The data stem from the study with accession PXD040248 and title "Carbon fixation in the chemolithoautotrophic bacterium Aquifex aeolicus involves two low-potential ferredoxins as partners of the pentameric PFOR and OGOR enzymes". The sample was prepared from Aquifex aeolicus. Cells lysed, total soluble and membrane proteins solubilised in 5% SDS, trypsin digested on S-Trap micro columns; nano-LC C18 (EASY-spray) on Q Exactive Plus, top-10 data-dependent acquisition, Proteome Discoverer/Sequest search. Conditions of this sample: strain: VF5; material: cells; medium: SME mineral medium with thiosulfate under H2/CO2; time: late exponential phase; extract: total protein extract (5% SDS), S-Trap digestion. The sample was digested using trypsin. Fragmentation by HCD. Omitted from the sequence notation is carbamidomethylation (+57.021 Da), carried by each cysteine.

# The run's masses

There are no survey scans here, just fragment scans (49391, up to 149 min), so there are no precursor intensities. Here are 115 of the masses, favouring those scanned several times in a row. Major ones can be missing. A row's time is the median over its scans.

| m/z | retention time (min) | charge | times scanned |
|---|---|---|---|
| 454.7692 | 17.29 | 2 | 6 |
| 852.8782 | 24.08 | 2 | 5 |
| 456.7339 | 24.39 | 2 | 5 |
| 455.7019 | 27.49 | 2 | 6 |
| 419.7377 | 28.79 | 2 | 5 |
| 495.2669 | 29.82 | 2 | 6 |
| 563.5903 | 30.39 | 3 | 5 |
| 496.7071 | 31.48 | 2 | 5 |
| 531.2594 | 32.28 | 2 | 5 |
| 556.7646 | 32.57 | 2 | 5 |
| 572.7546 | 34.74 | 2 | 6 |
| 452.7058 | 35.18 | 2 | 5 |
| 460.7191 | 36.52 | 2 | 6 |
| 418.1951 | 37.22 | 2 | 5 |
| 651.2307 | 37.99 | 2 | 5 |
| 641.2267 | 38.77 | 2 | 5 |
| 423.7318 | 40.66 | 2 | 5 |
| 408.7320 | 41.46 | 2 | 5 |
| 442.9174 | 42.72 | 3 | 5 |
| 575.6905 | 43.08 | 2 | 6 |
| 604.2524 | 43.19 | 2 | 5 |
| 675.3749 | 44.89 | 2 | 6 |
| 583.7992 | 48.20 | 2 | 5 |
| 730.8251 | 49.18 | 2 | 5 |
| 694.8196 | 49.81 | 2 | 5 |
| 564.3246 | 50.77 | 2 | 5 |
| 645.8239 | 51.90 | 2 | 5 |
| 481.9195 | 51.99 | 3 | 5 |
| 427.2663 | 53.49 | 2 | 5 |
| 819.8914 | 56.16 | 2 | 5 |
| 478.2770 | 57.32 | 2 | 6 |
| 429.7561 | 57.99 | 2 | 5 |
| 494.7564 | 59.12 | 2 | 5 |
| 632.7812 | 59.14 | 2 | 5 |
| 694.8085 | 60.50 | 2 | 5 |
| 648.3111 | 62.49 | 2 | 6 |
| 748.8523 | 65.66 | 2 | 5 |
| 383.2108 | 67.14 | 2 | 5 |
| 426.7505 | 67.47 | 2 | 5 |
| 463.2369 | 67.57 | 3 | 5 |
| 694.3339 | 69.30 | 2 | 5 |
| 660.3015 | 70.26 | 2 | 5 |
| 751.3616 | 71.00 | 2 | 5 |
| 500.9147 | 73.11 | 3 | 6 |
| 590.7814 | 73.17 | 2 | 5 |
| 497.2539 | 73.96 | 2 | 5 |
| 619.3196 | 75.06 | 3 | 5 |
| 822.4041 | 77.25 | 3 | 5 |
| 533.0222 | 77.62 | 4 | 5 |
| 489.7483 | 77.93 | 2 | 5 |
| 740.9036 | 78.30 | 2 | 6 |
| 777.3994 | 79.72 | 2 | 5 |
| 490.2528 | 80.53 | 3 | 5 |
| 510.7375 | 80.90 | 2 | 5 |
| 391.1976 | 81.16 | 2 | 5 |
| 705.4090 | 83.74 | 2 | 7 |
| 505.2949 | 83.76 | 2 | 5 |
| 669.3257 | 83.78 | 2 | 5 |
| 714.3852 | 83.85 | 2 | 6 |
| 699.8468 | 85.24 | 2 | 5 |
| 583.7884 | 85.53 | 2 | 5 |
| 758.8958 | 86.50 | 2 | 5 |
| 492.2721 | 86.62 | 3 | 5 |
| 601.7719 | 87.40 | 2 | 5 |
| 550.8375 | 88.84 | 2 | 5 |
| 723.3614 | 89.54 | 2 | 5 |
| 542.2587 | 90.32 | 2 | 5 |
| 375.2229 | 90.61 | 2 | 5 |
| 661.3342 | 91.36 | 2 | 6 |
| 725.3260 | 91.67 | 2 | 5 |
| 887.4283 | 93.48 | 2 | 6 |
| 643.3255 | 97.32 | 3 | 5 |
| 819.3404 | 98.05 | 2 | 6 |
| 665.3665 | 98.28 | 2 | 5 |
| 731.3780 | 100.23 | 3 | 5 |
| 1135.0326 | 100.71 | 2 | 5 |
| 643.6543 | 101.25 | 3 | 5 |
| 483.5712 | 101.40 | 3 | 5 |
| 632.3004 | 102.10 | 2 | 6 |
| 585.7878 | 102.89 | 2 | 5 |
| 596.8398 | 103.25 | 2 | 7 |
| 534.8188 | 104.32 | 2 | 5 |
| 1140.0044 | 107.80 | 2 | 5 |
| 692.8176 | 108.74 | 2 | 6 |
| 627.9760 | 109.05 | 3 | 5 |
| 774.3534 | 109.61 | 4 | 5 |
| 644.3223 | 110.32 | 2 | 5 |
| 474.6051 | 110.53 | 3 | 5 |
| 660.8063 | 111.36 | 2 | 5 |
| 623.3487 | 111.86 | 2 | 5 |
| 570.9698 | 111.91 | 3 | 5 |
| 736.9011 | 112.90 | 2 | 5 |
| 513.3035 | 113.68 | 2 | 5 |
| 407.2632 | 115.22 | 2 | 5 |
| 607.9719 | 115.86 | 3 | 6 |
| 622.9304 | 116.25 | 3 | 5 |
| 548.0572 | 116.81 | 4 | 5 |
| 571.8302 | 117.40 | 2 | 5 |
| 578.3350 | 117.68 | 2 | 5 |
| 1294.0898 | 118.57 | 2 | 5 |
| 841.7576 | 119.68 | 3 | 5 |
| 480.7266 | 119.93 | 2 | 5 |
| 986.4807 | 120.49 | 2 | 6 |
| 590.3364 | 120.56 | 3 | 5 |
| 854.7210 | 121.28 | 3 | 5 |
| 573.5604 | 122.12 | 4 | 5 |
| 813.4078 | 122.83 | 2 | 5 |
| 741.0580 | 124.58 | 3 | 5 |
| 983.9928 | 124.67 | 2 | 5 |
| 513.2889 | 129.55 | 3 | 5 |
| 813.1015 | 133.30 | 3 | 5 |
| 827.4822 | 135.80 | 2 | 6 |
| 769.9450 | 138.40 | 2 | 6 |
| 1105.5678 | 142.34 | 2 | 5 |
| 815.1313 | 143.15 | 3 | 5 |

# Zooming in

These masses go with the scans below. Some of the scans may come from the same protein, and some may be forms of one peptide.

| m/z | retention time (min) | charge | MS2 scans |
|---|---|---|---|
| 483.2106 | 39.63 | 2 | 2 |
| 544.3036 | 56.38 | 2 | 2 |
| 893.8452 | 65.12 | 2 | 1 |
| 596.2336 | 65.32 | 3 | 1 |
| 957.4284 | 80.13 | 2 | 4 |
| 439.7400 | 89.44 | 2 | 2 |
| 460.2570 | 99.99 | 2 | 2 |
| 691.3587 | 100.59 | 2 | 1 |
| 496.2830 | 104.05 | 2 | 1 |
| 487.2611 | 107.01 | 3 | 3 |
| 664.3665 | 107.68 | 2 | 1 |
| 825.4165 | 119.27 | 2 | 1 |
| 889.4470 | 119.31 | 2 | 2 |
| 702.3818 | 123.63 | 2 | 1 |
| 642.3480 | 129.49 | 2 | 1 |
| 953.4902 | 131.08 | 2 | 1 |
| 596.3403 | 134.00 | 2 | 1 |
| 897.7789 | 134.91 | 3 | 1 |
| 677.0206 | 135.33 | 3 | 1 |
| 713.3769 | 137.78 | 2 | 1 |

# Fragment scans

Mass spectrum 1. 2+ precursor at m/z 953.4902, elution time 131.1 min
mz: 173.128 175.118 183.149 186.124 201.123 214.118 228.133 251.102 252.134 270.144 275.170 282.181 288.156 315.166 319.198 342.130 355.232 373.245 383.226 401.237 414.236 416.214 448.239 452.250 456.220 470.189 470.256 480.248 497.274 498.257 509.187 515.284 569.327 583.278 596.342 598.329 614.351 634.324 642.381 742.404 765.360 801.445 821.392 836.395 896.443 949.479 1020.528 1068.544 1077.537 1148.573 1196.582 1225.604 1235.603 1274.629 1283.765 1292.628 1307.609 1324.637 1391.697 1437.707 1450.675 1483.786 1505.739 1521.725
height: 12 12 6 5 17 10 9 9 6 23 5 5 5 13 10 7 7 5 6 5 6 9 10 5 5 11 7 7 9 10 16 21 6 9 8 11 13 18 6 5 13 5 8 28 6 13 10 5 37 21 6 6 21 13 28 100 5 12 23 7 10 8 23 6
Sequence: VTSLNVGSAGAIAMWETAK (99%)
From: rRNA methylase (tsnR, O67731)
Fragment annotation:
| m/z | ion |
|---|---|
| 319.198 | y3 +TAK |
| 448.239 | y4 +E |
| 634.324 | y5 +W |
| 765.360 | y6 +M |
| 836.395 | y7 +A |
| 949.479 | y8 +I |
| 1020.528 | y9 +A |
| 1077.537 | y10 +G |
| 1148.573 | y11 +A |
| 1235.603 | y12 +S |
| 1292.628 | y13 +G |
| 1391.697 | y14 +V |
| 1505.739 | y15 +N |
| 201.123 | b2 +VT |
| 288.156 | b3 +S |
| 401.237 | b4 +L |
| 515.284 | b5 +N |
| 614.351 | b6 +V |
| 1274.629 | y13-H2O |
| 270.144 | b3-H2O |
| 383.226 | b4-H2O |
| 497.274 | b5-H2O |
| 498.257 | b5-NH3 |
| 596.342 | b6-H2O |
| 173.128 | a2 |
| 373.245 | a4 |
| 186.124 | internal NV-CO |
| 214.118 | internal NV |
| 228.133 | internal LN |
| 315.166 | internal SLN |
| 414.236 | internal SLNV |
| 416.214 | internal TSLN |

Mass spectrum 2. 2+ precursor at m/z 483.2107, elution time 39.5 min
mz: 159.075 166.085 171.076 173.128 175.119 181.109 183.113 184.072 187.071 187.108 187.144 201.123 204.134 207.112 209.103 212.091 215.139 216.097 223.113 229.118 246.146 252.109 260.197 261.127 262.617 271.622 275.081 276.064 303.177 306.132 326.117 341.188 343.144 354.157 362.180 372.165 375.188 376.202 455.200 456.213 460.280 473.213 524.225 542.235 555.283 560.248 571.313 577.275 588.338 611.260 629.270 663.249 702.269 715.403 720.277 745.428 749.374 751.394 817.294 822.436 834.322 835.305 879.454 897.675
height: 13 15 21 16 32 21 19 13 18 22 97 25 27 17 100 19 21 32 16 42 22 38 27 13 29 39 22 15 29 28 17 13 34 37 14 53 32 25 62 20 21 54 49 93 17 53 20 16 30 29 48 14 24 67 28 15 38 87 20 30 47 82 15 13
Sequence: no peptide assigned

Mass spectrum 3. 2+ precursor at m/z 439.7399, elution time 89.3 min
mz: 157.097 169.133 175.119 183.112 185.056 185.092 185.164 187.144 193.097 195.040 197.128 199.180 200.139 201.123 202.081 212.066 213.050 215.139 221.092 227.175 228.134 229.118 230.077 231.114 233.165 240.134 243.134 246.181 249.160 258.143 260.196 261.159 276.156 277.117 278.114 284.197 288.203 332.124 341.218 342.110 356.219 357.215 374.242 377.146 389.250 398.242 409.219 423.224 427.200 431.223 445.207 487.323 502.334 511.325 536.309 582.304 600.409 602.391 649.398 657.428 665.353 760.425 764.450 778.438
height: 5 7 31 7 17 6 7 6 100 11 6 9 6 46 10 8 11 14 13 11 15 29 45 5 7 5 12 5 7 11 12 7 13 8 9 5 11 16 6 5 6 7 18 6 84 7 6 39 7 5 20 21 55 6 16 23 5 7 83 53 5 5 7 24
Sequence: DNFITLR (98%)
From: Flavin-dependent thymidylate synthase (thyX, O66883)
Fragment annotation:
| m/z | ion |
|---|---|
| 175.119 | y1 +R |
| 288.203 | y2 +L |
| 389.250 | y3 +T |
| 502.334 | y4 +I |
| 649.398 | y5 +F |
| 230.077 | b2 +DN |
| 377.146 | b3 +F |
| 212.066 | b2-H2O |
| 213.050 | b2-NH3 |
| 202.081 | a2 |
| 431.223 | parent-NH3++ |

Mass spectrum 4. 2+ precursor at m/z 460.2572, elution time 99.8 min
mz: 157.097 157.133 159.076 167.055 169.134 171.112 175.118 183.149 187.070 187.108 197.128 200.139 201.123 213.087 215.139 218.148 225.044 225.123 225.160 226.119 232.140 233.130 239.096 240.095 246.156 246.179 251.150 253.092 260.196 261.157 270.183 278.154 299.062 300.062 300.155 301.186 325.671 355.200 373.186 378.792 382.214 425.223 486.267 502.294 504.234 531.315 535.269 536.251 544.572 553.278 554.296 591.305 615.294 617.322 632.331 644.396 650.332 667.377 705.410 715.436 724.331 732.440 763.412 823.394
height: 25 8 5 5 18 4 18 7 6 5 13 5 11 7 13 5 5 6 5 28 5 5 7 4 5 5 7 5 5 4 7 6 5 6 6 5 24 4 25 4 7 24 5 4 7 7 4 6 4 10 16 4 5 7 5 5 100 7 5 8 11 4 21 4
Sequence: GVLPQFMK (99%)
From: Flavin-dependent thymidylate synthase (thyX, O66883)
Fragment annotation:
| m/z | ion |
|---|---|
| 278.154 | y2 +MK |
| 425.223 | y3 +F |
| 553.278 | y4 +Q |
| 650.332 | y5 +P |
| 325.671 | y5++ |
| 763.412 | y6 +L |
| 382.214 | y6++ |
| 157.097 | b2 +GV |
| 270.183 | b3 +L |
| 535.269 | y4-H2O |
| 536.251 | y4-NH3 |
| 373.186 | internal PQF |

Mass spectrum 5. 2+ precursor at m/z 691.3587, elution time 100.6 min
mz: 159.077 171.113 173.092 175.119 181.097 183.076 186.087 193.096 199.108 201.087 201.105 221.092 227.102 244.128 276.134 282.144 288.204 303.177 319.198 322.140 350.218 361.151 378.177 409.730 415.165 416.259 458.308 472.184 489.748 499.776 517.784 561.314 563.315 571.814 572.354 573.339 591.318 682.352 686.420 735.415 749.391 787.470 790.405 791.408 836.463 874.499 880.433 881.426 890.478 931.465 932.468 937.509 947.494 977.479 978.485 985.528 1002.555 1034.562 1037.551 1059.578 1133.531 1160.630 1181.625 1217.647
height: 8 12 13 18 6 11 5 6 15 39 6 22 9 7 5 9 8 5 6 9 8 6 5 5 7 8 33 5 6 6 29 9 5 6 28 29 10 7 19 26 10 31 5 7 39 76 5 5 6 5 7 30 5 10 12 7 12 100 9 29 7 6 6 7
Sequence: EAFPTTYGVIQR (99%)
From: Flavin-dependent thymidylate synthase (thyX, O66883)
Fragment annotation:
| m/z | ion |
|---|---|
| 175.119 | y1 +R |
| 303.177 | y2 +Q |
| 416.259 | y3 +I |
| 572.354 | y5 +GV |
| 735.415 | y6 +Y |
| 836.463 | y7 +T |
| 937.509 | y8 +T |
| 1034.562 | y9 +P |
| 517.784 | y9++ |
| 1181.625 | y10 +F |
| 591.318 | y10++ |
| 201.087 | b2 +EA |
| 409.730 | y7-H2O++ |
| 183.076 | b2-H2O |
| 173.092 | a2 |
| 682.352 | parent-H2O++ |
| 171.113 | internal PT-CO |
| 181.097 | internal PT-H2O |
| 193.096 | internal YG-CO |
| 199.108 | internal PT |
| 221.092 | internal YG |
| 322.140 | internal TYG |

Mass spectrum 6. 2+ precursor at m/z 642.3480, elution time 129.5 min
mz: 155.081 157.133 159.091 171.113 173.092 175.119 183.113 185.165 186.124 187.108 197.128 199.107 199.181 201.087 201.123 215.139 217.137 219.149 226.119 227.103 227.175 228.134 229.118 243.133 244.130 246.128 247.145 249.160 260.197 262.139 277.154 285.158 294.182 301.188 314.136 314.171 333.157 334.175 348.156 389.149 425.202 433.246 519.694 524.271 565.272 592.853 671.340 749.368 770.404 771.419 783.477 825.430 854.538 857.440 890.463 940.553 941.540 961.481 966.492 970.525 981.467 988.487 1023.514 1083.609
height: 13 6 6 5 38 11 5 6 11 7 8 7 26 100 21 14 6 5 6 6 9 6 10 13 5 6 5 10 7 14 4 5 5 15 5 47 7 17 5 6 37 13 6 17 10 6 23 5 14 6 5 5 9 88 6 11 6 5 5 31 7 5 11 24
Sequence: AELISVFVYDK (99%)
From: D-lactate dehydrogenase (ldhA, O66939)
Fragment annotation:
| m/z | ion |
|---|---|
| 262.139 | y2 +DK |
| 425.202 | y3 +Y |
| 524.271 | y4 +V |
| 671.340 | y5 +F |
| 770.404 | y6 +V |
| 857.440 | y7 +S |
| 970.525 | y8 +I |
| 1083.609 | y9 +L |
| 201.087 | b2 +AE |
| 314.171 | b3 +L |
| 244.130 | y2-H2O |
| 173.092 | a2 |
| 183.113 | internal IS-H2O |
| 187.108 | internal SV |
| 199.181 | internal LI-CO |
| 201.123 | internal IS |
| 215.139 | internal EL-CO |
| 219.149 | internal VF-CO |
| 227.175 | internal LI |
| 243.133 | internal EL |
| 247.145 | internal VF |
| 334.175 | internal SVF |
| 433.246 | internal SVFV |

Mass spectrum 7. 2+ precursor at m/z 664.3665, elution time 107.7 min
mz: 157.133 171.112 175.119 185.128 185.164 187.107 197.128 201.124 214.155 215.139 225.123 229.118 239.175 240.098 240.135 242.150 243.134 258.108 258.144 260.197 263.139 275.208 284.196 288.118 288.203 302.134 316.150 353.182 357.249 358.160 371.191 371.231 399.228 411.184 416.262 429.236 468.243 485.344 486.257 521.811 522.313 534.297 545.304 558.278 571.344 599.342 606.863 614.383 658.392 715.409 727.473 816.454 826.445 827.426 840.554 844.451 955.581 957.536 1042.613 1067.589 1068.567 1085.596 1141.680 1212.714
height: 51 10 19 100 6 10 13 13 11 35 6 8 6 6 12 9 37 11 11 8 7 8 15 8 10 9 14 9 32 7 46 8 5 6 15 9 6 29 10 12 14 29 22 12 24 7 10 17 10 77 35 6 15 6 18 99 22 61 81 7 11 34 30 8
Sequence: LEQIEGLEQLR (99%)
From: 3-deoxy-manno-octulosonate cytidylyltransferase (kdsB, O66914)
Fragment annotation:
| m/z | ion |
|---|---|
| 175.119 | y1 +R |
| 288.203 | y2 +L |
| 416.262 | y3 +Q |
| 545.304 | y4 +E |
| 658.392 | y5 +L |
| 715.409 | y6 +G |
| 844.451 | y7 +E |
| 957.536 | y8 +I |
| 1085.596 | y9 +Q |
| 243.134 | b2 +LE |
| 371.191 | b3 +Q |
| 826.445 | y7-H2O |
| 827.426 | y7-NH3 |
| 1067.589 | y9-H2O |
| 1068.567 | y9-NH3 |
| 534.297 | y9-H2O++ |
| 225.123 | b2-H2O |
| 353.182 | b3-H2O |
| 215.139 | a2 |
| 171.112 | internal GL |
| 214.155 | internal QI-CO |
| 240.098 | internal EQ-H2O |
| 242.150 | internal QI |
| 258.108 | internal EQ |

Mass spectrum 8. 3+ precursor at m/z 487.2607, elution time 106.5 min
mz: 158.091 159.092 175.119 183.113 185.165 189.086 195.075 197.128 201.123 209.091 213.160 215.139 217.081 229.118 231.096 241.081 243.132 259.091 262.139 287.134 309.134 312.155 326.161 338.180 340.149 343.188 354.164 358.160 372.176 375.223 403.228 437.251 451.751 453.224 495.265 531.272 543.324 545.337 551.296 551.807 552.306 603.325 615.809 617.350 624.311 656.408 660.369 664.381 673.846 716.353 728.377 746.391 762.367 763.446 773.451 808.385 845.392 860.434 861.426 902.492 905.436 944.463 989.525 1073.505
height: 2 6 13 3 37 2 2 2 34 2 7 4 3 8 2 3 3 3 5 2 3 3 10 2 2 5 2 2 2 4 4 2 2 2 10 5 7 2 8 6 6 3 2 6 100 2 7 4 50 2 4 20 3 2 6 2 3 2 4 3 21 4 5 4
Sequence: EEVLSELDELRK (90%)
From: Acetyl-coenzyme A carboxylase carboxyl transferase subunit alpha (accA, O67260)
Fragment annotation:
| m/z | ion |
|---|---|
| 545.337 | y4 |
| 660.369 | y5 +D |
| 773.451 | y6 +L |
| 902.492 | y7 +E |
| 451.751 | y7++ |
| 989.525 | y8 +S |
| 495.265 | y8++ |
| 551.807 | y9++ +L |
| 259.091 | b2 +EE |
| 358.160 | b3 +V |
| 241.081 | b2-H2O |
| 340.149 | b3-H2O |
| 231.096 | a2 |
| 552.306 | y9++ M+1 |

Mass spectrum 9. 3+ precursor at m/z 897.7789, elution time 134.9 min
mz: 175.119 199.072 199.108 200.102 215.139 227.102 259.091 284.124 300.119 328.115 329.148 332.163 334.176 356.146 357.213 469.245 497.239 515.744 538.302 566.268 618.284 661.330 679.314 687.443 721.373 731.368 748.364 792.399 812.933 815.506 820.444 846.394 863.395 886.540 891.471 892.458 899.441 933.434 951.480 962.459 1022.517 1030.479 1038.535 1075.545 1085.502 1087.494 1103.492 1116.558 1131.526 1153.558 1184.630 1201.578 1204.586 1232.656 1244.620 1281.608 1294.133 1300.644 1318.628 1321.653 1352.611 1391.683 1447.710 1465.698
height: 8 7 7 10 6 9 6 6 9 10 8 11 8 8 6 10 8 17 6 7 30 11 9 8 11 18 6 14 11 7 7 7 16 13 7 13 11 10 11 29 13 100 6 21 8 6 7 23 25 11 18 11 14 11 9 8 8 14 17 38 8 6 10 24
Sequence: VKEVVEDLCEVFLTPSDLPSGSDR (90%)
From: 3-deoxy-manno-octulosonate cytidylyltransferase (kdsB, O66914)
Fragment annotation:
| m/z | ion |
|---|---|
| 175.119 | y1 +R |
| 618.284 | y6 |
| 731.368 | y7 +L |
| 846.394 | y8 +D |
| 933.434 | y9 +S |
| 1030.479 | y10 +P |
| 515.744 | y10++ |
| 1131.526 | y11 +T |
| 566.268 | y11++ |
| 1244.620 | y12 +L |
| 1391.683 | y13 +F |
| 357.213 | b3 +VKE |
| 1201.578 | b10 |
| 1300.644 | b11 +V |
| 1447.710 | b12 +F |
| 300.119 | internal PSD |
| 329.148 | internal PSGS |

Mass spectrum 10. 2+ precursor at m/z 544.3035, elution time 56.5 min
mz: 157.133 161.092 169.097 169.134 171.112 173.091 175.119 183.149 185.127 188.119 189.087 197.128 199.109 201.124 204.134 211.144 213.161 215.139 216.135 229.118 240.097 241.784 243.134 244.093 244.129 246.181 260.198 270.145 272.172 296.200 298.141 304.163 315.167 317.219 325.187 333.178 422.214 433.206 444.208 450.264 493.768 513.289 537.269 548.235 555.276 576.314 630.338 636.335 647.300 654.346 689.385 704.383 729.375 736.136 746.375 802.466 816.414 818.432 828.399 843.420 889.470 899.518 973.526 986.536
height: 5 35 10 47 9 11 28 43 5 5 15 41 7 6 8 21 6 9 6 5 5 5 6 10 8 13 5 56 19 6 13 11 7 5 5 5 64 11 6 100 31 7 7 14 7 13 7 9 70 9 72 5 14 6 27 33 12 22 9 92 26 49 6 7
Sequence: TSPINETVVK (98%)
From: rRNA methylase (tsnR, O67731)
Fragment annotation:
| m/z | ion |
|---|---|
| 246.181 | y2 +VK |
| 689.385 | y6 |
| 802.466 | y7 +I |
| 899.518 | y8 +P |
| 450.264 | y8++ |
| 189.087 | b2 +TS |
| 161.092 | a2 |
| 325.187 | internal PIN |
| 444.208 | internal NETV |
| 555.276 | internal PINET |
| 654.346 | internal PINETV |

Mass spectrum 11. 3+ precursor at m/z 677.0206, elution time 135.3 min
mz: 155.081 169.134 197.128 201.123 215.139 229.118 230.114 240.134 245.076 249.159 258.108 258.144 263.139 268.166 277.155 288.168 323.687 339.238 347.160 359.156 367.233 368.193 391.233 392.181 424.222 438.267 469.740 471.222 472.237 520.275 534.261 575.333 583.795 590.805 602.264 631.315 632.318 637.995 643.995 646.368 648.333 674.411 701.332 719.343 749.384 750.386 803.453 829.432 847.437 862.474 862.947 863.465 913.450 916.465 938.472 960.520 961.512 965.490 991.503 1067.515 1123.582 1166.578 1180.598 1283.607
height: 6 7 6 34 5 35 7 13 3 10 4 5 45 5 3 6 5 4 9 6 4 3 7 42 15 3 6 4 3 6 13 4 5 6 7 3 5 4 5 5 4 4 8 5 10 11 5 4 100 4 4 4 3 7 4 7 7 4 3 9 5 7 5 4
Sequence: unknown

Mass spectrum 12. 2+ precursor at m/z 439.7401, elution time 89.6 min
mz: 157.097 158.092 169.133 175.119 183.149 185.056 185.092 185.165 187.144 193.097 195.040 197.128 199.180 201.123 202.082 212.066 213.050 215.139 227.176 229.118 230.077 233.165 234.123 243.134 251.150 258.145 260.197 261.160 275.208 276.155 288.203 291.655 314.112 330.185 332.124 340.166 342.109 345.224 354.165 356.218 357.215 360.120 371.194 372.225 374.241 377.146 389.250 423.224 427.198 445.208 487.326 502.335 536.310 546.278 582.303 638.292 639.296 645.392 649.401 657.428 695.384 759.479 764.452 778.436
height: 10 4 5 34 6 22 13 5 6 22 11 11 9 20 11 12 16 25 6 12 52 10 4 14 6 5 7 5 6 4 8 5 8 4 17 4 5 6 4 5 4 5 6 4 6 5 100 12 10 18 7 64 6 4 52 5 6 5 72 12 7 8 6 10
Same precursor as scan 3 and at about the same time. Shared peaks include scan 3's b2, b3, y1, y2, y3, y4 and y5.
Sequence: DNFITLR (98%)
From: Flavin-dependent thymidylate synthase (thyX, O66883)
Fragment annotation:
| m/z | ion |
|---|---|
| 175.119 | y1 +R |
| 288.203 | y2 +L |
| 389.250 | y3 +T |
| 502.335 | y4 +I |
| 649.401 | y5 +F |
| 230.077 | b2 +DN |
| 377.146 | b3 +F |
| 158.092 | y1-NH3 |
| 372.225 | y3-NH3 |
| 212.066 | b2-H2O |
| 213.050 | b2-NH3 |
| 360.120 | b3-NH3 |
| 202.082 | a2 |
| 187.144 | internal IT-CO |
| 197.128 | internal IT-H2O |
| 215.139 | internal IT |
| 233.165 | internal FI-CO |
| 261.160 | internal FI |

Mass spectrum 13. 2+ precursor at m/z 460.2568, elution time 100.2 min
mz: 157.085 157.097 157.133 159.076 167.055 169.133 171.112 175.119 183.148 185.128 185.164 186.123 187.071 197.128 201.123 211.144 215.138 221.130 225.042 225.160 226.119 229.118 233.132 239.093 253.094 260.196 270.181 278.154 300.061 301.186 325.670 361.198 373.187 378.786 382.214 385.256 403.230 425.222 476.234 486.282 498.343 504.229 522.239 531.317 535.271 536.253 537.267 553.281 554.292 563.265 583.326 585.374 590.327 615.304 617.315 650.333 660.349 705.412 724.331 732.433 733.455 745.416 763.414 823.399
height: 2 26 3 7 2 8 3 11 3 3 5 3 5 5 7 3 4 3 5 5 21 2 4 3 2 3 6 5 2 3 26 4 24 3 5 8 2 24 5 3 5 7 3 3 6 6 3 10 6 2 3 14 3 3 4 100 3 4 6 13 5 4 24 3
The same precursor as scan 4 and at about the same time. Shared peaks include that scan's b3, y2, y3, y4, y5, y5++, y6 and y6++.
Sequence: GVLPQFMK (99%)
From: Flavin-dependent thymidylate synthase (thyX, O66883)
Fragment annotation:
| m/z | ion |
|---|---|
| 278.154 | y2 +MK |
| 425.222 | y3 +F |
| 553.281 | y4 +Q |
| 650.333 | y5 +P |
| 325.670 | y5++ |
| 763.414 | y6 +L |
| 382.214 | y6++ |
| 157.097 | b2 +GV |
| 270.181 | b3 +L |
| 535.271 | y4-H2O |
| 536.253 | y4-NH3 |
| 183.148 | internal LP-CO |
| 211.144 | internal LP |
| 226.119 | internal PQ |
| 373.187 | internal PQF |
| 504.229 | internal PQFM |

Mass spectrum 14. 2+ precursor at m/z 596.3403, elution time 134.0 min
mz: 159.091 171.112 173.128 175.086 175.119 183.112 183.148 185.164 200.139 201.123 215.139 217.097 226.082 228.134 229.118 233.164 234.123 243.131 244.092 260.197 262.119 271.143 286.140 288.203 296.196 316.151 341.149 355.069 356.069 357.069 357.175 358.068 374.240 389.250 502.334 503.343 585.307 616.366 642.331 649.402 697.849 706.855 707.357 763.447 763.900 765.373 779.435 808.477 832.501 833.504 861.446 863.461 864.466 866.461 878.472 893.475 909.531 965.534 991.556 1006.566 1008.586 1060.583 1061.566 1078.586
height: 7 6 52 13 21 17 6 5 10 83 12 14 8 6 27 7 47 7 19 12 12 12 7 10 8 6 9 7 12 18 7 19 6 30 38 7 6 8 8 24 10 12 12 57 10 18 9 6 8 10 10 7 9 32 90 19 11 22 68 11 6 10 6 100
Compared with scan 12, the neutral mass is about 313.20 Da heavier. Recurring here: scan 12's y1, y2, y3, y4 and y5.
Sequence: ISLDNFITLR (99%)
From: Flavin-dependent thymidylate synthase (thyX, O66883)
Fragment annotation:
| m/z | ion |
|---|---|
| 175.119 | y1 +R |
| 288.203 | y2 +L |
| 389.250 | y3 +T |
| 502.334 | y4 +I |
| 649.402 | y5 +F |
| 763.447 | y6 +N |
| 878.472 | y7 +D |
| 991.556 | y8 +L |
| 1078.586 | y9 +S |
| 201.123 | b2 +IS |
| 861.446 | y7-NH3 |
| 1060.583 | y9-H2O |
| 1061.566 | y9-NH3 |
| 183.112 | b2-H2O |
| 296.196 | b3-H2O |
| 173.128 | a2 |
| 215.139 | internal IT |
| 234.123 | internal NF-CO |
| 262.119 | internal NF |
| 316.151 | internal SLD |
Probably co-isolated: DIVSYIEGGIK [z=2] - b2 229.118, y2 260.197, y4 374.240, y6 616.366, y8 866.461, y9 965.534

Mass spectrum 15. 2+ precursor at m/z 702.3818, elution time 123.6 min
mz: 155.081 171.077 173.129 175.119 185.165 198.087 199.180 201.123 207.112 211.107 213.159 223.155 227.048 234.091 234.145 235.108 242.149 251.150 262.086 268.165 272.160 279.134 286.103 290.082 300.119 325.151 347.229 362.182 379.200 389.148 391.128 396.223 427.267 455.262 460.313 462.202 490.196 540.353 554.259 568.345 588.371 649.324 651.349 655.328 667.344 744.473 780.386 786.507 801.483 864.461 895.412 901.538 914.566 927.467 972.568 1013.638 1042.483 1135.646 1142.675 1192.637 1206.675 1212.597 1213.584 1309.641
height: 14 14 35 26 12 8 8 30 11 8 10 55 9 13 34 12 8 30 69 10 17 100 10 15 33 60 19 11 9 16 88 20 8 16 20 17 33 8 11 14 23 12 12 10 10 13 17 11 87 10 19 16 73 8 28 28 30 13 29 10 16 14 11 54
Sequence: TCEVLGGVGALISK (99%)
From: rRNA methylase (tsnR, O67731)
Fragment annotation:
| m/z | ion |
|---|---|
| 234.145 | y2 +SK |
| 347.229 | y3 +I |
| 460.313 | y4 +L |
| 588.371 | y6 +GA |
| 801.483 | y9 +GGV |
| 914.566 | y10 +L |
| 1013.638 | y11 +V |
| 1142.675 | y12 +E |
| 262.086 | b2 +TC |
| 391.128 | b3 +E |
| 490.196 | b4 +V |
| 234.091 | a2 |
| 462.202 | a4 |
| 242.149 | internal GAL |
| 389.148 | internal CEV |

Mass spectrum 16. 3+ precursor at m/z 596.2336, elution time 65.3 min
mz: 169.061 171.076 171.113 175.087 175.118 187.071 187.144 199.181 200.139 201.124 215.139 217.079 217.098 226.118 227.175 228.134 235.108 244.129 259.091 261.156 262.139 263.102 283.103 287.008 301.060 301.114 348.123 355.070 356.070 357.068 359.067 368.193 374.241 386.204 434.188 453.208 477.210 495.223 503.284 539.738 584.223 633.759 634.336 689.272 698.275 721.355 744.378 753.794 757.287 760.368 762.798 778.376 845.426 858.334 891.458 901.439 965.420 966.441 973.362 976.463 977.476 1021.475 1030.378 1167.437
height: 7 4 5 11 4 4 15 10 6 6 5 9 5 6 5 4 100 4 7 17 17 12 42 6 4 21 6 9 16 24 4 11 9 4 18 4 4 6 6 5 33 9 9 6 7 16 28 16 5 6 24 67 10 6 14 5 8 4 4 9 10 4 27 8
Sequence: DFEEVHGDTCYGDDK (99%)
From: Acetyl-coenzyme A carboxylase carboxyl transferase subunit alpha (accA, O67260)
Fragment annotation:
| m/z | ion |
|---|---|
| 262.139 | y2 +DK |
| 434.188 | y4 +GD |
| 757.287 | y6 +CY |
| 858.334 | y7 +T |
| 973.362 | y8 +D |
| 1030.378 | y9 +G |
| 1167.437 | y10 +H |
| 584.223 | y10++ |
| 633.759 | y11++ +V |
| 698.275 | y12++ +E |
| 762.798 | y13++ +E |
| 263.102 | b2 +DF |
| 244.129 | y2-H2O |
| 689.272 | y12-H2O++ |
| 753.794 | y13-H2O++ |
| 235.108 | a2 |
| 495.223 | internal EEVH |
Probably co-isolated: EGNLGSMELNK [z=2] - b2 187.071, y2 261.156, b3 301.114, y3 374.241, y4 503.284, y6 721.355, y7 778.376, y8 891.458

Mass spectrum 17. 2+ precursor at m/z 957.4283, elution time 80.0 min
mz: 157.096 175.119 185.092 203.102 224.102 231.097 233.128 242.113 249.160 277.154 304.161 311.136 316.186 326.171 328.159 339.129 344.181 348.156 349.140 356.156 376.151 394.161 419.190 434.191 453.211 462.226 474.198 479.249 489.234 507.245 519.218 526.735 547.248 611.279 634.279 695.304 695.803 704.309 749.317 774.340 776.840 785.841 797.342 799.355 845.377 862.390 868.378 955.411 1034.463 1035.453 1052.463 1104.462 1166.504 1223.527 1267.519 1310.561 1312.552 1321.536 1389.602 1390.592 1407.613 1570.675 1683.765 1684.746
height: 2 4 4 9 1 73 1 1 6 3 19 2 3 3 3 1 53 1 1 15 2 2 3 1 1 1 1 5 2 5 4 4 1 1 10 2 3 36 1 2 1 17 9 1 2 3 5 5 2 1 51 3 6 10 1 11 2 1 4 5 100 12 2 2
Sequence: unassigned

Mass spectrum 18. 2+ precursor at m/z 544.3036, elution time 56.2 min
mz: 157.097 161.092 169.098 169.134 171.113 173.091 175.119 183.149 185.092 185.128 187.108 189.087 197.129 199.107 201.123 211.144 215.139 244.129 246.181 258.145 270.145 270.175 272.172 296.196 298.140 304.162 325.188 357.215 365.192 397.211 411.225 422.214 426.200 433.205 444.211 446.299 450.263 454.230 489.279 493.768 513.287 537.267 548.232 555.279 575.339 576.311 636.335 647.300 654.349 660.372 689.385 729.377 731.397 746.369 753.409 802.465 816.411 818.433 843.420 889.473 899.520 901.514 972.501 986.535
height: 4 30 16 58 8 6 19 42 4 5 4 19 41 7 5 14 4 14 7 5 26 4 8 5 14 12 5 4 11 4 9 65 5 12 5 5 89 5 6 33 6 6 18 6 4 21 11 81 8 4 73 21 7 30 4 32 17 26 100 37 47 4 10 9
The same precursor as scan 10 and at about the same time. Recurring here: that scan's b2, y2, y6, y7, y8 and y8++.
Sequence: TSPINETVVK (99%)
From: rRNA methylase (tsnR, O67731)
Fragment annotation:
| m/z | ion |
|---|---|
| 246.181 | y2 +VK |
| 446.299 | y4 +TV |
| 575.339 | y5 +E |
| 689.385 | y6 +N |
| 802.465 | y7 +I |
| 899.520 | y8 +P |
| 450.263 | y8++ |
| 189.087 | b2 +TS |
| 161.092 | a2 |
| 258.145 | a3 |
| 325.188 | internal PIN |
| 444.211 | internal NETV |
| 454.230 | internal PINE |
| 555.279 | internal PINET |
| 654.349 | internal PINETV |
Probably co-isolated: VPAELSSQVR [z=2] - y1 175.119, b2 197.129, b4 397.211, y4 489.279, y5 576.311, y7 818.433, y8 889.473

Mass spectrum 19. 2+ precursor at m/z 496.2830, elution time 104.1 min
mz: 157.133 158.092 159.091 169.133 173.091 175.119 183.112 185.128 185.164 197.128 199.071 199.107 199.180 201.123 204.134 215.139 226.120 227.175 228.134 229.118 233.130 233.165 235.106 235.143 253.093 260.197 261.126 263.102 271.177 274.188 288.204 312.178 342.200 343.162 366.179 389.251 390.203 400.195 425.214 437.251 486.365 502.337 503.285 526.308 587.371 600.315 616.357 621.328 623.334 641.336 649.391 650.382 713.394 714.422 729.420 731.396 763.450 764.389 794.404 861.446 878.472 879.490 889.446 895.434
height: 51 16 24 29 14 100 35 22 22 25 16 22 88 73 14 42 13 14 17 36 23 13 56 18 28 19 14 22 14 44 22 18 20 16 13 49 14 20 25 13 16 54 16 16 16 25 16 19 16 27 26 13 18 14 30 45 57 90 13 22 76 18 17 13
Against scan 12, the neutral mass is about 113.09 Da heavier. Shared peaks include that scan's y1, y2, y3 and y4. Moved by the same mass: scan 12's b2 to 343.162 (b3 here).
Sequence: LDNFITLR (99%)
From: Flavin-dependent thymidylate synthase (thyX, O66883)
Fragment annotation:
| m/z | ion |
|---|---|
| 175.119 | y1 +R |
| 288.204 | y2 +L |
| 389.251 | y3 +T |
| 502.337 | y4 +I |
| 763.450 | y6 +NF |
| 878.472 | y7 +D |
| 229.118 | b2 +LD |
| 343.162 | b3 +N |
| 158.092 | y1-NH3 |
| 271.177 | y2-NH3 |
| 861.446 | y7-NH3 |
| 201.123 | a2 |

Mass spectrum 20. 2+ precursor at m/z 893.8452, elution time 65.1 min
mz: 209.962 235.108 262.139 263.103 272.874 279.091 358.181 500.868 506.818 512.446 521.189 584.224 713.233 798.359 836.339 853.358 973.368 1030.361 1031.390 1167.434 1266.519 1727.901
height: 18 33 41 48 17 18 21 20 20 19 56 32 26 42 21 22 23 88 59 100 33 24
The same neutral mass as scan 16, at another charge and at about the same time. Recurring here: that scan's b2, y2, y8, y9, y10 and y10++.
Sequence: DFEEVHGDTCYGDDK (99%)
From: Acetyl-coenzyme A carboxylase carboxyl transferase subunit alpha (accA, O67260)
Fragment annotation:
| m/z | ion |
|---|---|
| 262.139 | y2 +DK |
| 973.368 | y8 |
| 1030.361 | y9 +G |
| 1167.434 | y10 +H |
| 584.224 | y10++ |
| 1266.519 | y11 +V |
| 836.339 | y14++ +FEE |
| 263.103 | b2 +DF |
| 521.189 | b4 +EE |
| 235.108 | a2 |

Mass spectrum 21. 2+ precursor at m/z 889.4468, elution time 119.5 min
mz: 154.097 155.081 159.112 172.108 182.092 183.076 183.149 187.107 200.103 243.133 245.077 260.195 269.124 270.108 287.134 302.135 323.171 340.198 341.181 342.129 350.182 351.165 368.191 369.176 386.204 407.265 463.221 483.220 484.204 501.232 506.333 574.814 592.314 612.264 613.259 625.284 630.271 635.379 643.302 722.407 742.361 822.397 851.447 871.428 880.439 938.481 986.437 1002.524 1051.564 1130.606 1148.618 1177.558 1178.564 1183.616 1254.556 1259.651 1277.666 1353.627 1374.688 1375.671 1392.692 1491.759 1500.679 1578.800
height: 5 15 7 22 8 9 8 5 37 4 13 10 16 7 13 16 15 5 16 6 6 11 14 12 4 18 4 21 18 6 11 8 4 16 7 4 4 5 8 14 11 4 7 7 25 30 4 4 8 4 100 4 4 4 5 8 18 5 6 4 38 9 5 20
Sequence: QASVDEPISESEVFIK (99%)
From: Flavin-dependent thymidylate synthase (thyX, O66883)
Fragment annotation:
| m/z | ion |
|---|---|
| 260.195 | y2 +IK |
| 407.265 | y3 +F |
| 506.333 | y4 +V |
| 635.379 | y5 +E |
| 722.407 | y6 +S |
| 851.447 | y7 +E |
| 938.481 | y8 +S |
| 1051.564 | y9 +I |
| 1148.618 | y10 +P |
| 574.814 | y10++ |
| 1277.666 | y11 +E |
| 1392.692 | y12 +D |
| 1491.759 | y13 +V |
| 1578.800 | y14 +S |
| 200.103 | b2 +QA |
| 287.134 | b3 +S |
| 386.204 | b4 +V |
| 501.232 | b5 +D |
| 630.271 | b6 +E |
| 1130.606 | y10-H2O |
| 1259.651 | y11-H2O |
| 1374.688 | y12-H2O |
| 1375.671 | y12-NH3 |
| 182.092 | b2-H2O |
| 183.076 | b2-NH3 |
| 269.124 | b3-H2O |
| 270.108 | b3-NH3 |
| 368.191 | b4-H2O |
| 369.176 | b4-NH3 |
| 483.220 | b5-H2O |
| 484.204 | b5-NH3 |
| 612.264 | b6-H2O |
| 822.397 | b8-H2O |
| 1254.556 | b12-H2O |
| 1353.627 | b13-H2O |
| 1500.679 | b14-H2O |
| 172.108 | a2 |
| 880.439 | parent-H2O++ |
| 159.112 | internal SV-CO |
| 187.107 | internal SV |
| 245.077 | internal DE |
| 302.135 | internal SVD |
| 342.129 | internal DEP |
| 463.221 | internal SEVF |

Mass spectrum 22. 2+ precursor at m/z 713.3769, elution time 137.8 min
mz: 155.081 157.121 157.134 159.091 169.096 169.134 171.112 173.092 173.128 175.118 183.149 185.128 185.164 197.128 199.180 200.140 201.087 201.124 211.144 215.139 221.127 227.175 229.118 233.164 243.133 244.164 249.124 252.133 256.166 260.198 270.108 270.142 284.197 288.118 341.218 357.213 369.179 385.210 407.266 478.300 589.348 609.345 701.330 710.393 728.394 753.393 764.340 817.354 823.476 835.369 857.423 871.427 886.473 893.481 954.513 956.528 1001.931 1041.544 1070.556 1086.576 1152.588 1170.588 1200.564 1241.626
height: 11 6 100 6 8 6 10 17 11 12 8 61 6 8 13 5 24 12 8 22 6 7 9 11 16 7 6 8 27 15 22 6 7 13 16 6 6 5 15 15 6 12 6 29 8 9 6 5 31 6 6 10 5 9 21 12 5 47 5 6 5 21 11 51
Sequence: AIAESMLTMAFLK (99%)
From: Acetyl-coenzyme A carboxylase carboxyl transferase subunit alpha (accA, O67260)
Fragment annotation:
| m/z | ion |
|---|---|
| 260.198 | y2 +LK |
| 407.266 | y3 +F |
| 478.300 | y4 +A |
| 609.345 | y5 +M |
| 710.393 | y6 +T |
| 823.476 | y7 +L |
| 954.513 | y8 +M |
| 1041.544 | y9 +S |
| 1170.588 | y10 +E |
| 1241.626 | y11 +A |
| 185.128 | b2 +AI |
| 256.166 | b3 +A |
| 385.210 | b4 +E |
| 1152.588 | y10-H2O |
| 157.134 | a2 |
| 357.213 | a4 |
| 173.092 | internal AE-CO |
| 197.128 | internal LT-H2O |
| 201.087 | internal AE |
| 215.139 | internal LT |
| 270.108 | internal AES-H2O |
| 288.118 | internal AES |

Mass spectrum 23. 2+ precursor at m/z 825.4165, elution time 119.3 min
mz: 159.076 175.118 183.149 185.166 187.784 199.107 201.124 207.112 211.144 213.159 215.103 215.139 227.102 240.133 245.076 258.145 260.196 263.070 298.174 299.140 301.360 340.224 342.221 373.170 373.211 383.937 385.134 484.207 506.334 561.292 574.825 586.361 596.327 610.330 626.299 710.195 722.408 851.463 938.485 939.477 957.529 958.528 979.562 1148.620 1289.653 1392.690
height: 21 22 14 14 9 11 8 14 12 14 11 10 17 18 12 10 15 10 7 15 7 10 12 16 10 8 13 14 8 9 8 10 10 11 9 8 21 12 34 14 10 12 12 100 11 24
Against scan 21, this peptide measures about 128.06 Da lighter. Recurring here: that scan's y2, y4, y6, y7, y8, y10 and y12. Shifted by that mass: that scan's b3 to 159.076 (b2 here), b4 to 258.145 (b3 here), b5 to 373.170 (b4 here).
Sequence: ASVDEPISESEVFIK (99%)
From: Flavin-dependent thymidylate synthase (thyX, O66883)
Fragment annotation:
| m/z | ion |
|---|---|
| 260.196 | y2 +IK |
| 506.334 | y4 +VF |
| 722.408 | y6 +SE |
| 851.463 | y7 +E |
| 938.485 | y8 +S |
| 1148.620 | y10 +PI |
| 1392.690 | y12 +DE |
| 159.076 | b2 +AS |
| 258.145 | b3 +V |
| 373.170 | b4 +D |
| 240.133 | b3-H2O |
| 484.207 | b5-H2O |
| 183.149 | internal PI-CO |
| 199.107 | internal EP-CO |
| 201.124 | internal IS |
| 211.144 | internal PI |
| 215.103 | internal VD |
| 227.102 | internal EP |
| 245.076 | internal DE |
| 298.174 | internal PIS |

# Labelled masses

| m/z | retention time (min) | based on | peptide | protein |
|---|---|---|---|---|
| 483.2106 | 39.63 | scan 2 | unlabelled | - |
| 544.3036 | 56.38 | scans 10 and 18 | TSPINETVVK | tsnR |
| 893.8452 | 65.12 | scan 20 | DFEEVHGDTCYGDDK | accA |
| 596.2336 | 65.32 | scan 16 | DFEEVHGDTCYGDDK | accA |
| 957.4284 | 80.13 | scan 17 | unlabelled | - |
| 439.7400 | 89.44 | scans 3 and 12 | DNFITLR | thyX |
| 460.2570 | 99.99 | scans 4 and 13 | GVLPQFMK | thyX |
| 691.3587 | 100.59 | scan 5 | EAFPTTYGVIQR | thyX |
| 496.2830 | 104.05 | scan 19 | LDNFITLR | thyX |
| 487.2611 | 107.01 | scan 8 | EEVLSELDELRK | accA |
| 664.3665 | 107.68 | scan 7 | LEQIEGLEQLR | kdsB |
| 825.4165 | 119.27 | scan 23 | ASVDEPISESEVFIK | thyX |
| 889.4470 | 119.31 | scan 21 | QASVDEPISESEVFIK | thyX |
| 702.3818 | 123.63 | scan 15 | TCEVLGGVGALISK | tsnR |
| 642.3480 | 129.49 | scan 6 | AELISVFVYDK | ldhA |
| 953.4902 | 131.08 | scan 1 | VTSLNVGSAGAIAMWETAK | tsnR |
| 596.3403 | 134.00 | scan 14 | ISLDNFITLR | thyX |
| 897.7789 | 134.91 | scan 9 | VKEVVEDLCEVFLTPSDLPSGSDR | kdsB |
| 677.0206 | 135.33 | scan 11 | unlabelled | - |
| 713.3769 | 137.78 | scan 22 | AIAESMLTMAFLK | accA |

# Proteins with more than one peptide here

- Scans 1, 10, 15 and 18: 3 peptides of rRNA methylase (tsnR, O67731). These scans cover residues 113-126, 129-138 and 219-237 of its 240 residues.
- Scans 3, 4, 5, 12, 13, 14, 19, 21 and 23: 7 peptides of Flavin-dependent thymidylate synthase (thyX, O66883). These scans cover residues 107-118, 217-232, 260-267 and 277-286 of its 317 residues.
- Scans 7 and 9: 2 peptides of 3-deoxy-manno-octulosonate cytidylyltransferase (kdsB, O66914). These scans cover residues 53-76 and 188-198 of its 234 residues.
- Scans 8, 16, 20 and 22: 3 peptides of Acetyl-coenzyme A carboxylase carboxyl transferase subunit alpha (accA, O67260). These scans cover residues 34-45, 85-99 and 180-192 of its 323 residues.